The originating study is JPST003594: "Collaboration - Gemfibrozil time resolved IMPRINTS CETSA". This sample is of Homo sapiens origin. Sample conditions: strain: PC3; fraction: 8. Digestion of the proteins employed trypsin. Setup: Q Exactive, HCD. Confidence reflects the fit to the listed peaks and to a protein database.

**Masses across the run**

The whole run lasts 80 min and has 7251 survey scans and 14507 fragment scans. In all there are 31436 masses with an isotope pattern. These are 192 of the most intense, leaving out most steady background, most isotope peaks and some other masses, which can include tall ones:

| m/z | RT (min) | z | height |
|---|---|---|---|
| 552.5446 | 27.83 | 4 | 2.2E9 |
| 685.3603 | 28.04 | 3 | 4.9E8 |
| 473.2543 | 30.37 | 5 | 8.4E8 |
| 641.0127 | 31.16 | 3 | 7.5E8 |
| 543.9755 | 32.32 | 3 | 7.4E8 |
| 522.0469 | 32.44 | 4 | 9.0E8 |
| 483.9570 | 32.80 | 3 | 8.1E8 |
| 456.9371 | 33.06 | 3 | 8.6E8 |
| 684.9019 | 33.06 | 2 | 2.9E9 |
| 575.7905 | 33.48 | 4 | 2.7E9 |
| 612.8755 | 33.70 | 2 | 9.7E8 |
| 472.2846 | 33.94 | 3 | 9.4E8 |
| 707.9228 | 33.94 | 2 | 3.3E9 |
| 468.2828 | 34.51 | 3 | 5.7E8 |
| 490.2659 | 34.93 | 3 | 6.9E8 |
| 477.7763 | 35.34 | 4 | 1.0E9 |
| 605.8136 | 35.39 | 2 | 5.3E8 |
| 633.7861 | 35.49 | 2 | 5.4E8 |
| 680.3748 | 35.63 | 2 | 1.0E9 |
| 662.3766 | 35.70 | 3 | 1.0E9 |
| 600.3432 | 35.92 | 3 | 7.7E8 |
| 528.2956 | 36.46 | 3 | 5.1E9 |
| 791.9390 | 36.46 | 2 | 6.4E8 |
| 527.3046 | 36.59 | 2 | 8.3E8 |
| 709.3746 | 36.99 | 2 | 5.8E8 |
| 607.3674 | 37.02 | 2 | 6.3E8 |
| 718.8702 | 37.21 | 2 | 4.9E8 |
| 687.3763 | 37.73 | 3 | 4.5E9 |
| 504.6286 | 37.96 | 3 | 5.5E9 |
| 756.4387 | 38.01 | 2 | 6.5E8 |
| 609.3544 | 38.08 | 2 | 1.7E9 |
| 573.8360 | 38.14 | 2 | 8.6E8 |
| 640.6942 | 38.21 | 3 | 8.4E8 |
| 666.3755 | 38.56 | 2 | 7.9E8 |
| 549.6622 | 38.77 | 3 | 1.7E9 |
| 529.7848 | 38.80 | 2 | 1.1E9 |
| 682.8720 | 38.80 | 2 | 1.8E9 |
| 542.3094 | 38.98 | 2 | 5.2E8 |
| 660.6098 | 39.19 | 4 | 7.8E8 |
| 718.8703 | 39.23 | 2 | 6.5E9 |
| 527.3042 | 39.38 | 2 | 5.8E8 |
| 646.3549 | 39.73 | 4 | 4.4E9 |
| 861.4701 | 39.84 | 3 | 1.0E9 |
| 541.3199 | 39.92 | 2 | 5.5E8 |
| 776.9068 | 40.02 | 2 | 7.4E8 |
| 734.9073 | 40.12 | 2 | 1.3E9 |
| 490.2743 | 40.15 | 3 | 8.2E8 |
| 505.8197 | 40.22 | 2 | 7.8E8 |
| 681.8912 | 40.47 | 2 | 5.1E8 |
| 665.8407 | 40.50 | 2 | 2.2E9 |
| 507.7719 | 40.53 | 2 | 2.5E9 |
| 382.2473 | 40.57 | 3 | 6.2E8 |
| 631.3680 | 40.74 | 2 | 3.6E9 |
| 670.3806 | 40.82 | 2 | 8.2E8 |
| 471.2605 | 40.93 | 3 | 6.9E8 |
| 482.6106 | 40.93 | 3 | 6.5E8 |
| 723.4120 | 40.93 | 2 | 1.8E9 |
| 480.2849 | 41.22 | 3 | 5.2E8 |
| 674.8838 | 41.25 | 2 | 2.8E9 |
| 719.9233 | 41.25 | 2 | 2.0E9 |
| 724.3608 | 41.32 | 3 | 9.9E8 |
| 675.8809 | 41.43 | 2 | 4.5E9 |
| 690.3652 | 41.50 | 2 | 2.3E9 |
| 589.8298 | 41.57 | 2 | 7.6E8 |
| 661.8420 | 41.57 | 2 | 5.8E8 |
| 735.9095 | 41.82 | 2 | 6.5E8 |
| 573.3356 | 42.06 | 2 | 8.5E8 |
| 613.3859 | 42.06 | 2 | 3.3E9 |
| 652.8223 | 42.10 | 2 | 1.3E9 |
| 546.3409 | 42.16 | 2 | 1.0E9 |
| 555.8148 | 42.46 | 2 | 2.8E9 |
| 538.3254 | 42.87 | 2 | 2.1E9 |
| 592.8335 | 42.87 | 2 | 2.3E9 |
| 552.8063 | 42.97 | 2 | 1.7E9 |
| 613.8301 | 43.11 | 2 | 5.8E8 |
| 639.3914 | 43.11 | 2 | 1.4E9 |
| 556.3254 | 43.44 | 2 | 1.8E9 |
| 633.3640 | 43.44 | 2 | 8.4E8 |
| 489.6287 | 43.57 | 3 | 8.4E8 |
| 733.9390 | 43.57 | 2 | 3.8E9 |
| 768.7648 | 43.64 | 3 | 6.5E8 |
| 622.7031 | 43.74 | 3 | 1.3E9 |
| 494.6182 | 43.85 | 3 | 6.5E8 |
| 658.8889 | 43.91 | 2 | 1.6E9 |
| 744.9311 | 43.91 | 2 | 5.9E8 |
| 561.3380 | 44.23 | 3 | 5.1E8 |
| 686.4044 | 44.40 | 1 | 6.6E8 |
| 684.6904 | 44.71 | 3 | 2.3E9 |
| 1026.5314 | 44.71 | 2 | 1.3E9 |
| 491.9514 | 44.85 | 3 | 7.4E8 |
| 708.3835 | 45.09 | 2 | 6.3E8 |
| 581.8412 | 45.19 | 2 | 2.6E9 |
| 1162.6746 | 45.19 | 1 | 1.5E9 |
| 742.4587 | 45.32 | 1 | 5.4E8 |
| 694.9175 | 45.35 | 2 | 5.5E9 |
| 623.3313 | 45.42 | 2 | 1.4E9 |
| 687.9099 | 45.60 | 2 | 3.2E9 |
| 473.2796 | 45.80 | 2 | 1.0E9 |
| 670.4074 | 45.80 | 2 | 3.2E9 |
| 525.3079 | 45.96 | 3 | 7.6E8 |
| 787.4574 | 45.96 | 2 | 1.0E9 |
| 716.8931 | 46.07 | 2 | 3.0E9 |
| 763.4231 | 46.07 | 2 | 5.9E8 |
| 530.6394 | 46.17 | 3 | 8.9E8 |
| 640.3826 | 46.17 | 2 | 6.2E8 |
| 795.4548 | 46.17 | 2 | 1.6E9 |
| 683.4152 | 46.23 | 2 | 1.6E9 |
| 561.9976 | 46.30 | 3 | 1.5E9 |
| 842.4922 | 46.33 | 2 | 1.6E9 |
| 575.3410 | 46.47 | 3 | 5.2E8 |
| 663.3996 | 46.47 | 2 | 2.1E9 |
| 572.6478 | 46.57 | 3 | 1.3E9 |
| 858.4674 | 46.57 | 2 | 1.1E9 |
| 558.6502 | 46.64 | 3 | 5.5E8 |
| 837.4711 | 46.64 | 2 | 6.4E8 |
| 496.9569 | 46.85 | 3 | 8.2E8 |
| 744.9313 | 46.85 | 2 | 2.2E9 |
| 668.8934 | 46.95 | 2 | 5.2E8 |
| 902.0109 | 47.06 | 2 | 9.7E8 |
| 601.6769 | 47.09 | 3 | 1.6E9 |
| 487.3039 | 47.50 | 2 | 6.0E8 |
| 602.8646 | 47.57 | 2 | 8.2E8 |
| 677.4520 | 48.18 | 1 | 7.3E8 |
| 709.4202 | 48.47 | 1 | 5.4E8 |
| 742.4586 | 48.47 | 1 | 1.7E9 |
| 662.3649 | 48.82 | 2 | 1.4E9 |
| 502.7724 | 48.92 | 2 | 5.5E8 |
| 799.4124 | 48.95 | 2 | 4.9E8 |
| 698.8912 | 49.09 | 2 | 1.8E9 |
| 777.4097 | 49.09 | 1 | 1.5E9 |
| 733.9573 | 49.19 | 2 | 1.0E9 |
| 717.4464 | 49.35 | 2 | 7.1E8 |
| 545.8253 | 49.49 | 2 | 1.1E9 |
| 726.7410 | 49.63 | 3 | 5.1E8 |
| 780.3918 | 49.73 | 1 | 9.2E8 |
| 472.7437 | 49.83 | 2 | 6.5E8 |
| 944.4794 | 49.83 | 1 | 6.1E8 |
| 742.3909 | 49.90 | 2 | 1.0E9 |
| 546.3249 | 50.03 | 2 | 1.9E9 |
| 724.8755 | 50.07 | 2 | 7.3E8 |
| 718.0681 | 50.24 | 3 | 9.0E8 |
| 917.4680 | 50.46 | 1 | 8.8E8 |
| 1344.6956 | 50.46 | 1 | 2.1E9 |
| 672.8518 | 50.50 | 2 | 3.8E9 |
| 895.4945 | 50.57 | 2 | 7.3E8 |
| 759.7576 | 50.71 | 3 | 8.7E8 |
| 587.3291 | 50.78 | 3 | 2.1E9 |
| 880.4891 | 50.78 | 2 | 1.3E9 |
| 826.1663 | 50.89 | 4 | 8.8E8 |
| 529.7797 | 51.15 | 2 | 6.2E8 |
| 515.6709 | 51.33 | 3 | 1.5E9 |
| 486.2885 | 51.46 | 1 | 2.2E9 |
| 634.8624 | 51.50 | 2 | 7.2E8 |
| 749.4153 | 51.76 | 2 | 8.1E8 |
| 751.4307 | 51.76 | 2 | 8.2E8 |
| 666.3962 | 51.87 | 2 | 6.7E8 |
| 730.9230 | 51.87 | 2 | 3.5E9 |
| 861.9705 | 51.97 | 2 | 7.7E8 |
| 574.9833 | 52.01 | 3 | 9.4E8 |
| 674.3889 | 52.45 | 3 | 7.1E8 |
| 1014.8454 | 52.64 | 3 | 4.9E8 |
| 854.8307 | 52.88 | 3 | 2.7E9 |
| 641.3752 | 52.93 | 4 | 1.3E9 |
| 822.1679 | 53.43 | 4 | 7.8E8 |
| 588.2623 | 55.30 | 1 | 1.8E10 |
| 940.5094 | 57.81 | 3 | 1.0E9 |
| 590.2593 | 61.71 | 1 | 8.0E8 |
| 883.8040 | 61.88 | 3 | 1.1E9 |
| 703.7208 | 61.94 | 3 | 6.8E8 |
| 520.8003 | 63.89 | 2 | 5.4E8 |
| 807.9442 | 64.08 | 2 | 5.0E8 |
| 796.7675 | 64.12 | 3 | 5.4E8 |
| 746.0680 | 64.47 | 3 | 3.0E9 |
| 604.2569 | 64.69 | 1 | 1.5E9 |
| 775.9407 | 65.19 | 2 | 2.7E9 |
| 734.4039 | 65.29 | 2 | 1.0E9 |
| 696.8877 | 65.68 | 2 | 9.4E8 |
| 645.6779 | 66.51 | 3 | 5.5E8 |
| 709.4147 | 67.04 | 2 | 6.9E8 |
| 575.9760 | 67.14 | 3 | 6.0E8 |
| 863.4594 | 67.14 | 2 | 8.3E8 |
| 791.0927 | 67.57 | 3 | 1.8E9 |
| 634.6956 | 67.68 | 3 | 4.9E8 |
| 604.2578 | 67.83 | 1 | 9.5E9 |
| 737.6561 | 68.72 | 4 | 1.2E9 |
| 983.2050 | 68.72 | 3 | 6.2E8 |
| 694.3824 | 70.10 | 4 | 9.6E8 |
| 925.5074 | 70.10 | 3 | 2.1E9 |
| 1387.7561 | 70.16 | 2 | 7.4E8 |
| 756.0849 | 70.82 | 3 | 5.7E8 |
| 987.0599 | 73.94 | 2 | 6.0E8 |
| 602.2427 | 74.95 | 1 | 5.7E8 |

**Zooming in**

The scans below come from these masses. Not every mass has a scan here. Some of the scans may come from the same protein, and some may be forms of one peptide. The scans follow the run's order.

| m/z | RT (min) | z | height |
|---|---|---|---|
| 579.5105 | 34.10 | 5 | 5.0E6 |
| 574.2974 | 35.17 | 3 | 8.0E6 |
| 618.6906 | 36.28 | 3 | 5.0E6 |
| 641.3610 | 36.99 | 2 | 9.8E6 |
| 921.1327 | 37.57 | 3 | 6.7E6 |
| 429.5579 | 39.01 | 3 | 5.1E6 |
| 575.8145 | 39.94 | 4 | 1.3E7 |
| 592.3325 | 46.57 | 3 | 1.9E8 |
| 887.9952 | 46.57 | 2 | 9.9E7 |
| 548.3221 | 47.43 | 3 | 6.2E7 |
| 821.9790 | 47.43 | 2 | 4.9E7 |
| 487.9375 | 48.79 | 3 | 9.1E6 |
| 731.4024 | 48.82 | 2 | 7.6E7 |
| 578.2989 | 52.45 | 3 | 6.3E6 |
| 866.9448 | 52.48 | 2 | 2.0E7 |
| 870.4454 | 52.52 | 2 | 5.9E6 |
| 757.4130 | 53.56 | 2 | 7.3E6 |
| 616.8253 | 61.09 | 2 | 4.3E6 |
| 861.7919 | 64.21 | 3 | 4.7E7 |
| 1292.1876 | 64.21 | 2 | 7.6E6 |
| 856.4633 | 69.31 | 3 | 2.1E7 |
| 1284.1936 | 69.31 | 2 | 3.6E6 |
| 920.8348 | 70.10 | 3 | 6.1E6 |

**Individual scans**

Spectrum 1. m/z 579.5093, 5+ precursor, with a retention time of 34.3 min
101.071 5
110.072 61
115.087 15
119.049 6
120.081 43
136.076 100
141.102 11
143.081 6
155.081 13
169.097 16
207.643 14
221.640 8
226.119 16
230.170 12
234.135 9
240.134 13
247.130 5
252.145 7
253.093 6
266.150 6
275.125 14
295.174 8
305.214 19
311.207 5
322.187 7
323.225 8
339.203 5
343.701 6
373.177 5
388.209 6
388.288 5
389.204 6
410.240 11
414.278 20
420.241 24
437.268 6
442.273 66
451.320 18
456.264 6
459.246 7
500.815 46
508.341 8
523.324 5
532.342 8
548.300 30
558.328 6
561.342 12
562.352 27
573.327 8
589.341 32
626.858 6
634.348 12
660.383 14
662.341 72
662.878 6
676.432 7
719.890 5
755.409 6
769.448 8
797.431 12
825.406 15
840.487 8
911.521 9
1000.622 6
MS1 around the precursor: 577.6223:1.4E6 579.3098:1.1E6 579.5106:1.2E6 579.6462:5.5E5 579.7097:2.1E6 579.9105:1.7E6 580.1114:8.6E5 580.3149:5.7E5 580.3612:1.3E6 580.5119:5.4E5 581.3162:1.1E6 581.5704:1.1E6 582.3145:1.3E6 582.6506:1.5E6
Peak labels: y1 = 451.320, y4 = 676.432, y7 = 1000.622, y7++ = 500.815, y8++ = 558.328, y9++ = 626.858, y11++ = 719.890, y12++ = 755.409, b1 = 442.273, b1++ = 221.640, b2 = 589.341, b2++ = 295.174, b3++ = 343.701, y3-NH3 = 562.352, a1 = 414.278, a2 = 561.342, int. PGA = 226.119, int. PAA = 240.134, int. PPA = 266.150, Imm-H = 110.072, Imm-F = 120.081, intact tag = 305.214
Likeliest peptide: [TMTpro]-HFPPAAATDTAADAHDPARPGAK[TMTpro] 90%
From: Alpha-2-macroglobulin (A2M, Q7SIH1, Bos taurus), a common contaminant

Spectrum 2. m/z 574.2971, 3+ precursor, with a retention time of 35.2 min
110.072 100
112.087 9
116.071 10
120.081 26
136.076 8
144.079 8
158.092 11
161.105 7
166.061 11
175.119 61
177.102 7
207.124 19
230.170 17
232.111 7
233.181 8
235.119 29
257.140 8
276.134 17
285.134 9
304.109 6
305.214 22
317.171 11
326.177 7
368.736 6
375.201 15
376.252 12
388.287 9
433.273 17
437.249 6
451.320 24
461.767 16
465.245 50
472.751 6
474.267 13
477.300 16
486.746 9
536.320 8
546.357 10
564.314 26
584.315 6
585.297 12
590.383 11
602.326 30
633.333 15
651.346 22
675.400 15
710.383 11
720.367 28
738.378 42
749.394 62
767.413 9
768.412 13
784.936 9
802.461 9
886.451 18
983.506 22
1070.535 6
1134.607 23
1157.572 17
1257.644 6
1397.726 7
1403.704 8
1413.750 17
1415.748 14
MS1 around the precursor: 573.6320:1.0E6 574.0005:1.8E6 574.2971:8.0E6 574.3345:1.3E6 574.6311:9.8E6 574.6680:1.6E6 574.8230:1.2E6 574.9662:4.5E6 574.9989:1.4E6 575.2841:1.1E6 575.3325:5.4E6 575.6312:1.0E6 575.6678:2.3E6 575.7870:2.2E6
Peak labels: y1 = 175.119, y3 = 375.201, y4 = 474.267, y5 = 602.326, y6 = 749.394, y7 = 886.451, y8 = 983.506, y9 = 1070.535, y10 = 1157.572, b1 = 465.245, b2 = 564.314, b3 = 651.346, b4 = 738.378, b6++ = 486.746, y1-NH3 = 158.092, y5-H2O = 584.315, y5-NH3 = 585.297, b3-H2O = 633.333, b4-H2O = 720.367, a1 = 437.249, a2 = 536.320, a4 = 710.383, int. PH-CO = 207.124, int. PH = 235.119, int. HF-CO = 257.140, int. FQ = 276.134, int. HF = 285.134, Imm-H = 110.072, Imm-R-NH3 = 112.087, Imm-F = 120.081, intact tag = 305.214
Likeliest peptide: [TMTpro]-C[Carbamidomethyl]VSSPHFQVAER 99%
From: Serine/threonine-protein phosphatase 2A 56 kDa regulatory subunit epsilon isoform (PPP2R5E, Q16537) (or a close relative)

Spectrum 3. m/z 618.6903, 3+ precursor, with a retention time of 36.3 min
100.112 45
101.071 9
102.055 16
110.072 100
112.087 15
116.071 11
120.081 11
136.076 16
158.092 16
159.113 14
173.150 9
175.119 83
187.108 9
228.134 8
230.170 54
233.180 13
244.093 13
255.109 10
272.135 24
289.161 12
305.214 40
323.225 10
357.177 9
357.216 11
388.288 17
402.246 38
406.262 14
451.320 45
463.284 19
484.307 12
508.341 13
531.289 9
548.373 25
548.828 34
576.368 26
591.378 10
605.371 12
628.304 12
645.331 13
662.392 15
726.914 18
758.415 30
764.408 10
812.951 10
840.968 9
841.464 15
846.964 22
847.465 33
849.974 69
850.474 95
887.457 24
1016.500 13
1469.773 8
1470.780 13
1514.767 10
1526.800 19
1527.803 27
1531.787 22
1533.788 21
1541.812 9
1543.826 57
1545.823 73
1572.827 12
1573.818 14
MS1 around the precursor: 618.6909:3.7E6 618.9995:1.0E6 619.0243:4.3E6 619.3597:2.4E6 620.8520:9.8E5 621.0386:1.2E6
Peak labels: y1 = 175.119, y2 = 289.161, y3 = 402.246, y4 = 531.289, y5 = 645.331, y6 = 758.415, y7 = 887.457, y8 = 1016.500, b1 = 406.262, b3++ = 484.307, b4++ = 548.828, b5++ = 605.371, b6++ = 662.392, b7++ = 726.914, y1-NH3 = 158.092, y2-NH3 = 272.135, y5-NH3 = 628.304, int. EIN = 357.177, Imm-E = 102.055, Imm-R-NH3 = 112.087, intact tag = 305.214
Likeliest peptide: [TMTpro]-TK[TMTpro]EEINELNR 99%
From: Keratin, type II cuticular Hb3 (KRT83, P78385) (or a close relative), a common contaminant

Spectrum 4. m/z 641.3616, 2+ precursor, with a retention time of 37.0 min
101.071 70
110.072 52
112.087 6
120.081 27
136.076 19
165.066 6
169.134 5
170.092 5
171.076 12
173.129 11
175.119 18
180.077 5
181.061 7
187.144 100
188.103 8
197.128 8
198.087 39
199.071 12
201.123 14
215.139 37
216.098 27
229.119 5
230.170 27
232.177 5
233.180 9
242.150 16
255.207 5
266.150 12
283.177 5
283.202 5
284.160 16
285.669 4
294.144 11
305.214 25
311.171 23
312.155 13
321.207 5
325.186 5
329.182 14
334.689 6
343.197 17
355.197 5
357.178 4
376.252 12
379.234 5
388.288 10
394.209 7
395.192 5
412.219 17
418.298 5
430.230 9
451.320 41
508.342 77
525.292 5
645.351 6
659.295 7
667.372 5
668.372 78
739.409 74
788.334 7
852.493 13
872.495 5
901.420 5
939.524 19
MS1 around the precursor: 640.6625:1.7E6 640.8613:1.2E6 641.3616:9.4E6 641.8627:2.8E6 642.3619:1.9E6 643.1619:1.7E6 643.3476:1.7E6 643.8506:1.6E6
Peak labels: y1 = 451.320, y2 = 508.342, y3 = 668.372, y4 = 739.409, y5 = 852.493, y6 = 939.524, b2 = 215.139, b3 = 343.197, b4 = 430.230, y7-H2O++ = 525.292, b2-H2O = 197.128, b3-H2O = 325.186, b4-H2O = 412.219, a2 = 187.144, int. SL-CO = 173.129, int. QS-CO = 188.103, int. QS-H2O = 198.087, int. SL = 201.123, int. QS = 216.098, int. LQ = 242.150, int. LQS-H2O = 311.171, int. LQS = 329.182, Imm-Q = 101.071, intact tag = 305.214
Likeliest peptide: TLQSLAC[Carbamidomethyl]GK[TMTpro] 99%
From: Cullin-4B (CUL4B, Q13620) (or a close relative)

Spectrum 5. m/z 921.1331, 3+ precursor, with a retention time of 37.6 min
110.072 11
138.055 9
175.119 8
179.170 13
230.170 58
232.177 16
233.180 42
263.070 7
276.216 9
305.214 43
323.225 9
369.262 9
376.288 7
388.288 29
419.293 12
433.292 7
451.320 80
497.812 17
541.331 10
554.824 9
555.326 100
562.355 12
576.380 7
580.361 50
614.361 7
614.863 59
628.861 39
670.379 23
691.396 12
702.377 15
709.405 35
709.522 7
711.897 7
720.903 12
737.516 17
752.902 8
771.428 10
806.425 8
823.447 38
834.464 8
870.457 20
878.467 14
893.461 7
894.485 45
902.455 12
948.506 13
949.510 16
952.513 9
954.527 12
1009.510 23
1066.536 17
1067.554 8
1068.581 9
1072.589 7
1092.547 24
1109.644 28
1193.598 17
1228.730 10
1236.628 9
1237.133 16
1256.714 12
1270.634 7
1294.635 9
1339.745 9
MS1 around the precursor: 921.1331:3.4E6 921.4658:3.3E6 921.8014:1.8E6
Peak labels: y1 = 451.320, y2 = 580.361, y3 = 709.405, y4 = 823.447, y5 = 894.485, y6 = 1009.510, b1 = 737.516, b1++ = 369.262, b2++ = 433.292, b3++ = 497.812, b4 = 1109.644, b4++ = 555.326, b5 = 1256.714, b5++ = 628.861, b6++ = 702.377, b7++ = 752.902, y2-H2O = 562.355, y3-H2O = 691.396, y4-NH3 = 806.425, y7-CH4SO = 1092.547, y8-CH4SO = 1193.598, b6-CH4SO = 1339.745, a1 = 709.522, int. M[Oxidation]D = 263.070, intact tag = 305.214
Likeliest peptide: [TMTpro]-K[TMTpro]QEDFM[Oxidation]TTM[Oxidation]DANEEK[TMTpro] 99%
From: Spectrin beta chain, non-erythrocytic 1 (SPTBN1, Q01082)

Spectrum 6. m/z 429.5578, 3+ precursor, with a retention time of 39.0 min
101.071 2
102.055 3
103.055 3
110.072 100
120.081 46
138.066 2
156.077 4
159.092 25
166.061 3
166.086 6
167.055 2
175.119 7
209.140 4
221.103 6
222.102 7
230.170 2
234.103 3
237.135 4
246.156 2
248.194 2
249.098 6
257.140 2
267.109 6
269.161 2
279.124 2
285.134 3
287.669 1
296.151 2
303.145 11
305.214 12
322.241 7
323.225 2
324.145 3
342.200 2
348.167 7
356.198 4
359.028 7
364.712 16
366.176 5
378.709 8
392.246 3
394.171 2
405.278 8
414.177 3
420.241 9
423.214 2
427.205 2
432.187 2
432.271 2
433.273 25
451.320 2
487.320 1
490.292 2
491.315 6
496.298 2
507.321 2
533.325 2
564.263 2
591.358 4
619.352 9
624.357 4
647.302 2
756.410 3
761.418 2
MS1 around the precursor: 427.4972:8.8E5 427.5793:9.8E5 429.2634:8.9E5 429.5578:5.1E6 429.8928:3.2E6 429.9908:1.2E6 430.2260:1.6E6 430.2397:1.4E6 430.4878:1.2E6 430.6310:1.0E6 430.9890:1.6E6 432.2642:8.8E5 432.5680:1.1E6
Peak labels: y1 = 166.086, y2 = 303.145, y3 = 432.187, b1 = 433.273, b2 = 619.352, b3 = 756.410, b3++ = 378.709, y2-H2O = 285.134, y3-H2O = 414.177, a1 = 405.278, a2 = 591.358, int. HV-CO = 209.140, int. HV = 237.135, int. EH-H2O = 249.098, int. EH = 267.109, int. WH-CO = 296.151, int. WH = 324.145, int. HVE-H2O = 348.167, int. HVE = 366.176, int. WHV = 423.214, Imm-Q = 101.071, Imm-E = 102.055, Imm-H = 110.072, Imm-F = 120.081, Imm-W = 159.092, intact tag = 305.214
Likeliest peptide: [TMTpro]-QWHVEHF 95%
From: LIM and senescent cell antigen-like-containing domain protein 1 (LIMS1, P48059) (or a close relative)

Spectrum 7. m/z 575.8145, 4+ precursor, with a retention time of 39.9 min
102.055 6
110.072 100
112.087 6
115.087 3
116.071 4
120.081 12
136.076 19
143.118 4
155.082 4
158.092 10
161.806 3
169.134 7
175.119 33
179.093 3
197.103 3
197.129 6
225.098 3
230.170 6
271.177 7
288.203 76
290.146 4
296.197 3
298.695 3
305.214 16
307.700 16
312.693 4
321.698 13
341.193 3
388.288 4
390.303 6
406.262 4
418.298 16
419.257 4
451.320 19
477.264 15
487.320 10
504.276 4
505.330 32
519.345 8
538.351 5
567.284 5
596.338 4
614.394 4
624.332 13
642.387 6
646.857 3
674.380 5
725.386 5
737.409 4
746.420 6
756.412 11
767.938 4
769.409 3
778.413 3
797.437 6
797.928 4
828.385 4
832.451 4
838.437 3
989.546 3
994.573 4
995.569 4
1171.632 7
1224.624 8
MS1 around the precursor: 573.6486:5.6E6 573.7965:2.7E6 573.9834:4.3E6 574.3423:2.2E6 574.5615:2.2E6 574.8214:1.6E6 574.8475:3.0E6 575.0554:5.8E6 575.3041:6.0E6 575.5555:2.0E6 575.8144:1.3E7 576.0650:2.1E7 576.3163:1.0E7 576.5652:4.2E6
Peak labels: y1 = 175.119, y2 = 288.203, y4 = 504.276, y6 = 674.380, y8 = 832.451, y11 = 1171.632, y14++ = 756.412, b1 = 418.298, b2 = 505.330, b3 = 642.387, b3++ = 321.698, b11++ = 778.413, y1-NH3 = 158.092, y2-NH3 = 271.177, b2-H2O = 487.320, b3-H2O++ = 312.693, b11-H2O++ = 769.409, a1 = 390.303, a3 = 614.394, int. SH-CO = 197.103, int. SH = 225.098, int. PSR = 341.193, int. PSRPE = 567.284, Imm-E = 102.055, Imm-H = 110.072, Imm-R-NH3 = 112.087, intact tag = 305.214
Likeliest peptide: [TMTpro]-ISHM[Oxidation]PSRPELSAVATDLR 99%
From: Rho-related GTP-binding protein RhoE (RND3, P61587)

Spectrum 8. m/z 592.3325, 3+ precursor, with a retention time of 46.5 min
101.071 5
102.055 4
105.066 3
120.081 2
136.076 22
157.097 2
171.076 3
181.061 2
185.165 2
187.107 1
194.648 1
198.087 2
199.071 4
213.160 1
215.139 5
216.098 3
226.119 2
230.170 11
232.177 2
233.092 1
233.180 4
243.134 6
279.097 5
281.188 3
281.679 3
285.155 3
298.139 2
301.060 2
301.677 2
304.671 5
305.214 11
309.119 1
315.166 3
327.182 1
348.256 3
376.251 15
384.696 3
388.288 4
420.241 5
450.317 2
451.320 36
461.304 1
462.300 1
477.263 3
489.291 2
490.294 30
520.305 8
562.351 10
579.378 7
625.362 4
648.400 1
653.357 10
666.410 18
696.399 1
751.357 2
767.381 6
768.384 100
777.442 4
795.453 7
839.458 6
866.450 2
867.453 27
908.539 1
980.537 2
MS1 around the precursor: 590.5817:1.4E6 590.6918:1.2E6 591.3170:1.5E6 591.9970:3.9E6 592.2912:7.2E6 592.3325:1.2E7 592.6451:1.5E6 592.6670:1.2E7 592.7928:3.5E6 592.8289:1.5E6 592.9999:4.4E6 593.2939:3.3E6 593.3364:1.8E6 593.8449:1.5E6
Peak labels: y1 = 451.320, y2 = 579.378, y3 = 666.410, y4 = 795.453, y5 = 908.539, b1 = 376.251, b2 = 490.294, b3 = 653.357, b4 = 768.384, b5 = 867.453, b6 = 980.537, y2-NH3 = 562.351, y2-NH3++ = 281.679, y3-H2O = 648.400, y4-H2O = 777.442, b4-NH3 = 751.357, a1 = 348.256, a2 = 462.300, a3 = 625.362, a5 = 839.458, int. VL-CO = 185.165, int. SQ-H2O = 198.087, int. VL = 213.160, int. LE-CO = 215.139, int. SQ = 216.098, int. LE = 243.134, int. YD = 279.097, Imm-Q = 101.071, Imm-E = 102.055, Imm-Y = 136.076, intact tag = 305.214
Likeliest peptide: [TMTpro]-ANYDVLESQK[TMTpro] 99%
From: 26S proteasome non-ATPase regulatory subunit 9 (PSMD9, O00233)

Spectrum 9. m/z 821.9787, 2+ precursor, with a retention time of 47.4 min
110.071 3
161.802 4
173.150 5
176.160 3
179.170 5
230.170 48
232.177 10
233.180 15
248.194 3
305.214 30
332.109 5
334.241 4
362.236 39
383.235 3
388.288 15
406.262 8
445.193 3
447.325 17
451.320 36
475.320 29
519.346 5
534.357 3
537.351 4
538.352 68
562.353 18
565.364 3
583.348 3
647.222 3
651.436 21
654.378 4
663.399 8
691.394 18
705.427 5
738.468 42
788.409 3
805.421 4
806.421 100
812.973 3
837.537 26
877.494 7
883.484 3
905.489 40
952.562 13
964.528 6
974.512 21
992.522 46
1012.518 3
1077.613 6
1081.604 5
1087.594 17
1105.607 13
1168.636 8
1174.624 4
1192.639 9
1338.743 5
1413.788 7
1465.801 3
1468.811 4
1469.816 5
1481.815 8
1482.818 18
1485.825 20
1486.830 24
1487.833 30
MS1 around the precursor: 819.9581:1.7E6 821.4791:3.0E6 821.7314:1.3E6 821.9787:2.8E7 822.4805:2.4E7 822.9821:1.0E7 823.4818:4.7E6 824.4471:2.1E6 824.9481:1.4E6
Peak labels: y1 = 451.320, y2 = 538.352, y3 = 651.436, y4 = 738.468, y5 = 837.537, y6 = 952.562, y7 = 1081.604, y8 = 1168.636, b1 = 362.236, b2 = 475.320, b3 = 562.353, b4 = 691.394, b5 = 806.421, b6 = 905.489, b7 = 992.522, b8 = 1105.607, b9 = 1192.639, b5-H2O = 788.409, b7-H2O = 974.512, b8-H2O = 1087.594, b9-H2O = 1174.624, a1 = 334.241, a2 = 447.325, a3 = 534.357, a4 = 663.399, a6 = 877.494, a7 = 964.528, a8 = 1077.613, parent-H2O++ = 812.973, int. SED = 332.109, int. LSED = 445.193, intact tag = 305.214
Likeliest peptide: [TMTpro]-GLSEDVSISK[TMTpro] 99%
From: 116 kDa U5 small nuclear ribonucleoprotein component (EFTUD2, Q15029)

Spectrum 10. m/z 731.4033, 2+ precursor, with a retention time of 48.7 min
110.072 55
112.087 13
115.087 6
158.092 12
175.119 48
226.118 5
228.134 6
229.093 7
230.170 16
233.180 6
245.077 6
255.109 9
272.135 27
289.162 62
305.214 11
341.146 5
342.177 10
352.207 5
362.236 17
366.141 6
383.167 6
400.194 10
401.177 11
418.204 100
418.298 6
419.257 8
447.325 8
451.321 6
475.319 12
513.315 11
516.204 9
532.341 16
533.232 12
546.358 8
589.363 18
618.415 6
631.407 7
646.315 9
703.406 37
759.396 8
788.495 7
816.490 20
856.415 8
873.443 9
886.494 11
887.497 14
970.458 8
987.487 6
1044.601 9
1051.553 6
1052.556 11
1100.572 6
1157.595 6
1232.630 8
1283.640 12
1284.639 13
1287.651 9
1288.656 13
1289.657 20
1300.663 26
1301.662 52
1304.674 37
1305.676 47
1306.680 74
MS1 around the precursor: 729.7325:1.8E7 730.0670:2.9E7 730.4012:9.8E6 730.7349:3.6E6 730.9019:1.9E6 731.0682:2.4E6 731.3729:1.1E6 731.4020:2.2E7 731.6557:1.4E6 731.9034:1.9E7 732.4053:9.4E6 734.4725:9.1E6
Peak labels: y1 = 175.119, y2 = 289.162, y3 = 418.204, y4 = 533.232, y5 = 646.315, y6 = 759.396, y7 = 873.443, y8 = 987.487, y9 = 1100.572, b1 = 362.236, b2 = 475.319, b3 = 589.363, b4 = 703.406, b5 = 816.490, b7 = 1044.601, y1-NH3 = 158.092, y2-NH3 = 272.135, y3-H2O = 400.194, y3-NH3 = 401.177, y4-NH3 = 516.204, y7-NH3 = 856.415, y8-NH3 = 970.458, a2 = 447.325, a5 = 788.495, int. LN = 228.134, int. NN = 229.093, int. DE = 245.077, int. LNN = 342.177, Imm-R-NH3 = 112.087, intact tag = 305.214
Likeliest peptide: [TMTpro]-GLNNLLDENR 99%
From: Cullin-4B (CUL4B, Q13620)

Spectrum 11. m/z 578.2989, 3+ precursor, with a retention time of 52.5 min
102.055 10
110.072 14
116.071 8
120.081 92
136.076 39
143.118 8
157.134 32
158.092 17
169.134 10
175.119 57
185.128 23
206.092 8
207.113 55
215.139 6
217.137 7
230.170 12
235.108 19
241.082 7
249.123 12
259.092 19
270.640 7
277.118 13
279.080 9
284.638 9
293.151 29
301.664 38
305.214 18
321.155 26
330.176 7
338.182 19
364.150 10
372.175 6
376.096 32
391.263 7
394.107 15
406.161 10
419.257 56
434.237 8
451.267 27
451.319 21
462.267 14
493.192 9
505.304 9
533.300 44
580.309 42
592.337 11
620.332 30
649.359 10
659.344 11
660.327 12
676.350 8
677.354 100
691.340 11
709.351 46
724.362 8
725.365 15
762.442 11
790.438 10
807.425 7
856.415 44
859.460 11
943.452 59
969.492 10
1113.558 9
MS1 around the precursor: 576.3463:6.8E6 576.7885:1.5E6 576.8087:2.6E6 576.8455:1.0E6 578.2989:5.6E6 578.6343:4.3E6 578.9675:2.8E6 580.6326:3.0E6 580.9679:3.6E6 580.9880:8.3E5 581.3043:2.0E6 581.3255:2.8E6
Peak labels: y1 = 175.119, y2 = 338.182, y3 = 451.267, y4 = 580.309, y5 = 709.351, y6 = 856.415, y7 = 943.452, y9 = 1113.558, b1 = 419.257, b2 = 533.300, b3 = 620.332, b4 = 677.354, b5 = 790.438, y1-NH3 = 158.092, y2-NH3 = 321.155, y3-NH3 = 434.237, y5-H2O = 691.340, b4-H2O = 659.344, b4-NH3 = 660.327, b6-H2O = 859.460, a1 = 391.263, a2 = 505.304, a3 = 592.337, a4 = 649.359, a5 = 762.442, int. SF-CO = 207.113, int. SF = 235.108, int. EE-H2O = 241.082, int. FE-CO = 249.123, int. EE = 259.092, int. FE = 277.118, int. SFE = 364.150, int. EEL = 372.175, int. FEE = 406.161, int. SFEE = 493.192, Imm-E = 102.055, Imm-F = 120.081, Imm-Y = 136.076, intact tag = 305.214
Likeliest peptide: [TMTpro]-NNSGLSFEELYR 99%
From: Cullin-3 (CUL3, Q13618)

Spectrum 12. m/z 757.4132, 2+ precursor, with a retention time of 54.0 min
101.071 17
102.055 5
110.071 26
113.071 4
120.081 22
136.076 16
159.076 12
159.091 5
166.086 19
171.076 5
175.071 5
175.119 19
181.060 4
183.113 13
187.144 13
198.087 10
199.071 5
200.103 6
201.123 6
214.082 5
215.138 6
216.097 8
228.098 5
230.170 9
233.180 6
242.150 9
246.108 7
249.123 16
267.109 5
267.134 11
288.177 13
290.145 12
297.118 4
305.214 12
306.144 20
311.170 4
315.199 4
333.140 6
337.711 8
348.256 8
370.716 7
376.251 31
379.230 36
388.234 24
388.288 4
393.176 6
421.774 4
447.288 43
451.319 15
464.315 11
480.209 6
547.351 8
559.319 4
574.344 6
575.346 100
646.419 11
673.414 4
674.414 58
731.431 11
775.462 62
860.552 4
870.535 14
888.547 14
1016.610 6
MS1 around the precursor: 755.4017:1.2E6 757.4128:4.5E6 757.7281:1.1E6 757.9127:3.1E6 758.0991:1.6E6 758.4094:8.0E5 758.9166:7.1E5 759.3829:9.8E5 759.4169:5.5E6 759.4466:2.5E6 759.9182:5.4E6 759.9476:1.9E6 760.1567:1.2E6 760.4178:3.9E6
Peak labels: y1 = 166.086, y2 = 267.134, b1 = 376.251, b2 = 447.288, b3 = 575.346, b4 = 674.414, b5 = 775.462, b6 = 888.547, b7 = 1016.610, y2-H2O = 249.123, y3-H2O = 306.144, y4-H2O = 393.176, y5-H2O = 480.209, b6-H2O = 870.535, a1 = 348.256, a3 = 547.351, a4 = 646.419, a6 = 860.552, int. GT = 159.076, int. SS = 175.071, int. VT-H2O = 183.113, int. TI-CO = 187.144, int. QS-H2O = 198.087, int. AQ = 200.103, int. VT = 201.123, int. TI = 215.138, int. QS = 216.097, int. SGT-H2O = 228.098, int. IQ = 242.150, int. SGT = 246.108, int. SSGT = 333.140, Imm-Q = 101.071, Imm-F = 120.081, intact tag = 305.214
Likeliest peptide: [TMTpro]-AAQVTIQSSGTF 99%
From: Alpha-2-macroglobulin (A2M, Q7SIH1, Bos taurus), a common contaminant

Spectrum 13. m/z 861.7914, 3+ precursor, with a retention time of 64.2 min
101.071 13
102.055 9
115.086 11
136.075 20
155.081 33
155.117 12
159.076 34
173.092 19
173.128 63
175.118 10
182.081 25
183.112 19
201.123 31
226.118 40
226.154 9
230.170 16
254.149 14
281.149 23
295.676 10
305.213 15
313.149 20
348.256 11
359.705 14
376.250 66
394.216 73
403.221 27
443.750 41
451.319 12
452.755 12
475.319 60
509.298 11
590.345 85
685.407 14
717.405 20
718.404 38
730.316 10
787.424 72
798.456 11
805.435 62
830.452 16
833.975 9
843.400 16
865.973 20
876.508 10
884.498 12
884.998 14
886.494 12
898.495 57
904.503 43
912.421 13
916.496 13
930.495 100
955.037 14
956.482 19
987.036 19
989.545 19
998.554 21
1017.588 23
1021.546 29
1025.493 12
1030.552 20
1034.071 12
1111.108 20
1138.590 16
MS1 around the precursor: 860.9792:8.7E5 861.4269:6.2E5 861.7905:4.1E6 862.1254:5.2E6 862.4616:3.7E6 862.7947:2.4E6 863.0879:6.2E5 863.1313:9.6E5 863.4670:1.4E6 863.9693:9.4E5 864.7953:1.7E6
Peak labels: y1 = 182.081, y2 = 281.149, b1 = 376.250, b2 = 475.319, b3 = 590.345, b4 = 718.404, b5 = 805.435, b6 = 904.503, b7 = 1017.588, b10++ = 717.405, b12++ = 830.452, b13++ = 865.973, b14++ = 930.495, b15++ = 987.036, b16++ = 1030.552, b5-H2O = 787.424, b6-H2O = 886.494, b16-H2O++ = 1021.546, a1 = 348.256, a6 = 876.508, int. AT-H2O = 155.081, int. SA = 159.076, int. AT = 173.092, int. LS-CO = 173.128, int. LS-H2O = 183.112, int. LS = 201.123, Imm-Q = 101.071, Imm-E = 102.055, Imm-Y = 136.075, intact tag = 305.213
Likeliest peptide: [TMTpro]-AVDQSVLLM[Oxidation]RPEAELSAATVY 99%
From: Alpha-2-macroglobulin (A2M, Q7SIH1, Bos taurus), a common contaminant

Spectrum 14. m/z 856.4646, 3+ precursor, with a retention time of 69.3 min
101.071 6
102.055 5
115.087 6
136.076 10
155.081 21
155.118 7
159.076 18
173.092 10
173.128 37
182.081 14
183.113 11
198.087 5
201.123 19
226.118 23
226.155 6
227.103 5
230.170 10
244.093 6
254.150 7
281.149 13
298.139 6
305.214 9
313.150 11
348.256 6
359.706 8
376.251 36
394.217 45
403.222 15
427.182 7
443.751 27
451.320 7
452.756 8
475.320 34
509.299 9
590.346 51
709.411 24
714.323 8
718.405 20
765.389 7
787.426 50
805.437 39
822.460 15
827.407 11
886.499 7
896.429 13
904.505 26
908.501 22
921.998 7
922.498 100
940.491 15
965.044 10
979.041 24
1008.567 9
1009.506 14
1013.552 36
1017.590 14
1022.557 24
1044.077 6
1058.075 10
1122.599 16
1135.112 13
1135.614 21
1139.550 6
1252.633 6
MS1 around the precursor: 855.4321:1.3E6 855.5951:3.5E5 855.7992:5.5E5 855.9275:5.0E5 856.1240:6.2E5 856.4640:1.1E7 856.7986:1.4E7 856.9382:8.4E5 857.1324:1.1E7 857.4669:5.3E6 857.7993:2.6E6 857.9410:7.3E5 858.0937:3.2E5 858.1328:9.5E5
Against scan 13, this peptide measures about 15.98 Da lighter. Shared peaks include scan 13's b2, b3, b4, b5, b6, b7, y1 and y2. Shifted by that mass, divided by the ion's charge: that scan's b10++ to 709.411, b12++ to 822.460, b14++ to 922.498, b15++ to 979.041, b16++ to 1022.557.
Peak labels: y1 = 182.081, y2 = 281.149, b1 = 376.251, b2 = 475.320, b3 = 590.346, b4 = 718.405, b5 = 805.437, b6 = 904.505, b7 = 1017.590, b10++ = 709.411, b12++ = 822.460, b14++ = 922.498, b15++ = 979.041, b16++ = 1022.557, b17++ = 1058.075, b5-H2O = 787.426, b6-H2O = 886.499, b16-H2O++ = 1013.552, b19-H2O++ = 1135.112, b19-NH3++ = 1135.614, a1 = 348.256, int. AT-H2O = 155.081, int. SA = 159.076, int. AT = 173.092, int. LS-CO = 173.128, int. LS-H2O = 183.113, int. LS = 201.123, int. PE = 227.103, int. DQ = 244.093, int. PEA = 298.139, int. PEAE = 427.182, Imm-Q = 101.071, Imm-E = 102.055, Imm-Y = 136.076, intact tag = 305.214
Likeliest peptide: [TMTpro]-AVDQSVLLMRPEAELSAATVY 99%
From: Alpha-2-macroglobulin (A2M, Q7SIH1, Bos taurus), a common contaminant

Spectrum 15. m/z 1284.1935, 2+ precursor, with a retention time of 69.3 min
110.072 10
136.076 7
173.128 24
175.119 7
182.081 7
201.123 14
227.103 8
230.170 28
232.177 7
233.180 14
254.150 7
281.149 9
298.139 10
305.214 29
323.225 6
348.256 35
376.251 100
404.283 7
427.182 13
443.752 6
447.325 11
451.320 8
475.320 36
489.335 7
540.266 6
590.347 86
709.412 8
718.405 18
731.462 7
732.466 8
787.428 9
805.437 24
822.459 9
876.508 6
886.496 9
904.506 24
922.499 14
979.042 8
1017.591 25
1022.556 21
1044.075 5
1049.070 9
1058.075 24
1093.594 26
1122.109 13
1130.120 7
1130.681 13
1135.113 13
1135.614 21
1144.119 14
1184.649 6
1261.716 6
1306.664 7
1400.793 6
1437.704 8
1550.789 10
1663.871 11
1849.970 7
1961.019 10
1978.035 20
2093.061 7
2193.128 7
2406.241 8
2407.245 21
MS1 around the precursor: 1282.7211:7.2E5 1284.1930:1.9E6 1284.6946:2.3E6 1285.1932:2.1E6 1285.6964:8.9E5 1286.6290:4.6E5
The same neutral mass as scan 14, in a different charge state and at about the same time. Shared peaks include scan 14's b10++, b12++, b14++, b15++, b16++, b17++, y1 and y2.
Peak labels: y1 = 182.081, y2 = 281.149, y12 = 1306.664, y13 = 1437.704, y14 = 1550.789, y15 = 1663.871, y17 = 1849.970, y18 = 1978.035, y19 = 2093.061, b1 = 376.251, b2 = 475.320, b3 = 590.347, b4 = 718.405, b5 = 805.437, b6 = 904.506, b7 = 1017.591, b8 = 1130.681, b9 = 1261.716, b10++ = 709.412, b12++ = 822.459, b14++ = 922.499, b15++ = 979.042, b16++ = 1022.556, b17++ = 1058.075, b18++ = 1093.594, b19++ = 1144.119, y18-NH3 = 1961.019, b5-H2O = 787.428, b6-H2O = 886.496, b10-NH3 = 1400.793, b17-H2O++ = 1049.070, b19-H2O++ = 1135.113, b19-NH3++ = 1135.614, b20-H2O++ = 1184.649, a1 = 348.256, a2 = 447.325, a6 = 876.508, int. LS-CO = 173.128, int. LS = 201.123, int. PE = 227.103, int. PEA = 298.139, int. PEAE = 427.182, int. PEAEL = 540.266, Imm-Y = 136.076, intact tag = 305.214
Likeliest peptide: [TMTpro]-AVDQSVLLMRPEAELSAATVY 99%
From: Alpha-2-macroglobulin (A2M, Q7SIH1, Bos taurus), a common contaminant

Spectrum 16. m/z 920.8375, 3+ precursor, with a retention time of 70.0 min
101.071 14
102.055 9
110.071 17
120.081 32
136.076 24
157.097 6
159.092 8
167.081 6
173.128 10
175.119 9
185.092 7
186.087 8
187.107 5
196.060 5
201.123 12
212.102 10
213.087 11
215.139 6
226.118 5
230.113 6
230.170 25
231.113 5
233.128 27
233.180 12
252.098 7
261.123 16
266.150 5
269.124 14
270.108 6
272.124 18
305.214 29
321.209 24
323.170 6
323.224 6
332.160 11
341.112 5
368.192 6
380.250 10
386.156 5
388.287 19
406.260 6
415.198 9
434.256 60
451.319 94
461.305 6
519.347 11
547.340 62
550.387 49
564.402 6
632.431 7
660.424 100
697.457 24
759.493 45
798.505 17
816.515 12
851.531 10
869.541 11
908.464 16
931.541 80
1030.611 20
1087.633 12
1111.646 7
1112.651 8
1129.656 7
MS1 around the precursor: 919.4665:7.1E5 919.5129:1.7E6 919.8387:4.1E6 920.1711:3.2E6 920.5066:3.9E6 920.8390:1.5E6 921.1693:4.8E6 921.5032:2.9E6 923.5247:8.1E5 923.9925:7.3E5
Peak labels: -
Likeliest peptide: unidentified

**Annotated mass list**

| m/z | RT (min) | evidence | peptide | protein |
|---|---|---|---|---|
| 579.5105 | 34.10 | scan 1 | [TMTpro]-HFPPAAATDTAADAHDPARPGAK[TMTpro] | A2M of Bos taurus, a contaminant |
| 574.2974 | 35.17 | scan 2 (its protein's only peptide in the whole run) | [TMTpro]-C[Carbamidomethyl]VSSPHFQVAER | PPP2R5E (or a close relative) (rests on one peptide) |
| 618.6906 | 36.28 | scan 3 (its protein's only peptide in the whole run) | [TMTpro]-TK[TMTpro]EEINELNR | KRT83 (or a close relative), a contaminant (rests on one peptide) |
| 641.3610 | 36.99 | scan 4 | TLQSLAC[Carbamidomethyl]GK[TMTpro] | CUL4B (or a close relative) |
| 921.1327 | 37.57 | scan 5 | [TMTpro]-K[TMTpro]QEDFM[Oxidation]TTM[Oxidation]DANEEK[TMTpro] | SPTBN1 |
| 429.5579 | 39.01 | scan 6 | [TMTpro]-QWHVEHF | LIMS1 (or a close relative) |
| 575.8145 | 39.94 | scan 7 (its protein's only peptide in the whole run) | [TMTpro]-ISHM[Oxidation]PSRPELSAVATDLR | RND3 (rests on one peptide) |
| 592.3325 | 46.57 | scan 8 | [TMTpro]-ANYDVLESQK[TMTpro] | PSMD9 |
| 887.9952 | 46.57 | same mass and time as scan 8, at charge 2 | [TMTpro]-ANYDVLESQK[TMTpro] | PSMD9 |
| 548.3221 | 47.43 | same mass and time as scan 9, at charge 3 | [TMTpro]-GLSEDVSISK[TMTpro] | EFTUD2 |
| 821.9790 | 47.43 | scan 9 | [TMTpro]-GLSEDVSISK[TMTpro] | EFTUD2 |
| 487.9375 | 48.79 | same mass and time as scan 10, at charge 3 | [TMTpro]-GLNNLLDENR | CUL4B |
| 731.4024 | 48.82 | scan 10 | [TMTpro]-GLNNLLDENR | CUL4B |
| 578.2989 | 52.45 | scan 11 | [TMTpro]-NNSGLSFEELYR | CUL3 |
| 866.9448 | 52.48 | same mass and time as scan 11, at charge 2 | [TMTpro]-NNSGLSFEELYR | CUL3 |
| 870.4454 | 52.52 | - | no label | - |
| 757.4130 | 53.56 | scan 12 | [TMTpro]-AAQVTIQSSGTF | A2M of Bos taurus, a contaminant |
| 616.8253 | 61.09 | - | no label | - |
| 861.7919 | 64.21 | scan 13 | [TMTpro]-AVDQSVLLM[Oxidation]RPEAELSAATVY | A2M of Bos taurus, a contaminant |
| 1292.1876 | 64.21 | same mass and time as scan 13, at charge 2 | [TMTpro]-AVDQSVLLM[Oxidation]RPEAELSAATVY | A2M of Bos taurus, a contaminant |
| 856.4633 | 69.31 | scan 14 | [TMTpro]-AVDQSVLLMRPEAELSAATVY | A2M of Bos taurus, a contaminant |
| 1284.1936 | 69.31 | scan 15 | [TMTpro]-AVDQSVLLMRPEAELSAATVY | A2M of Bos taurus, a contaminant |
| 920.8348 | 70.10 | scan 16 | no label | - |

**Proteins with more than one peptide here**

- Scans 1, 12, 13, 14 and 15: 3 peptides of Alpha-2-macroglobulin (A2M, Q7SIH1, Bos taurus), a common contaminant. These scans cover residues 599-619, 941-963 and 1312-1323 of its 1510 residues.
- Scans 4 and 10: 2 peptides of Cullin-4B (CUL4B, Q13620). These scans cover residues 460-469 and 781-789 of its 913 residues. 1 of the peptides could also come from a close relative.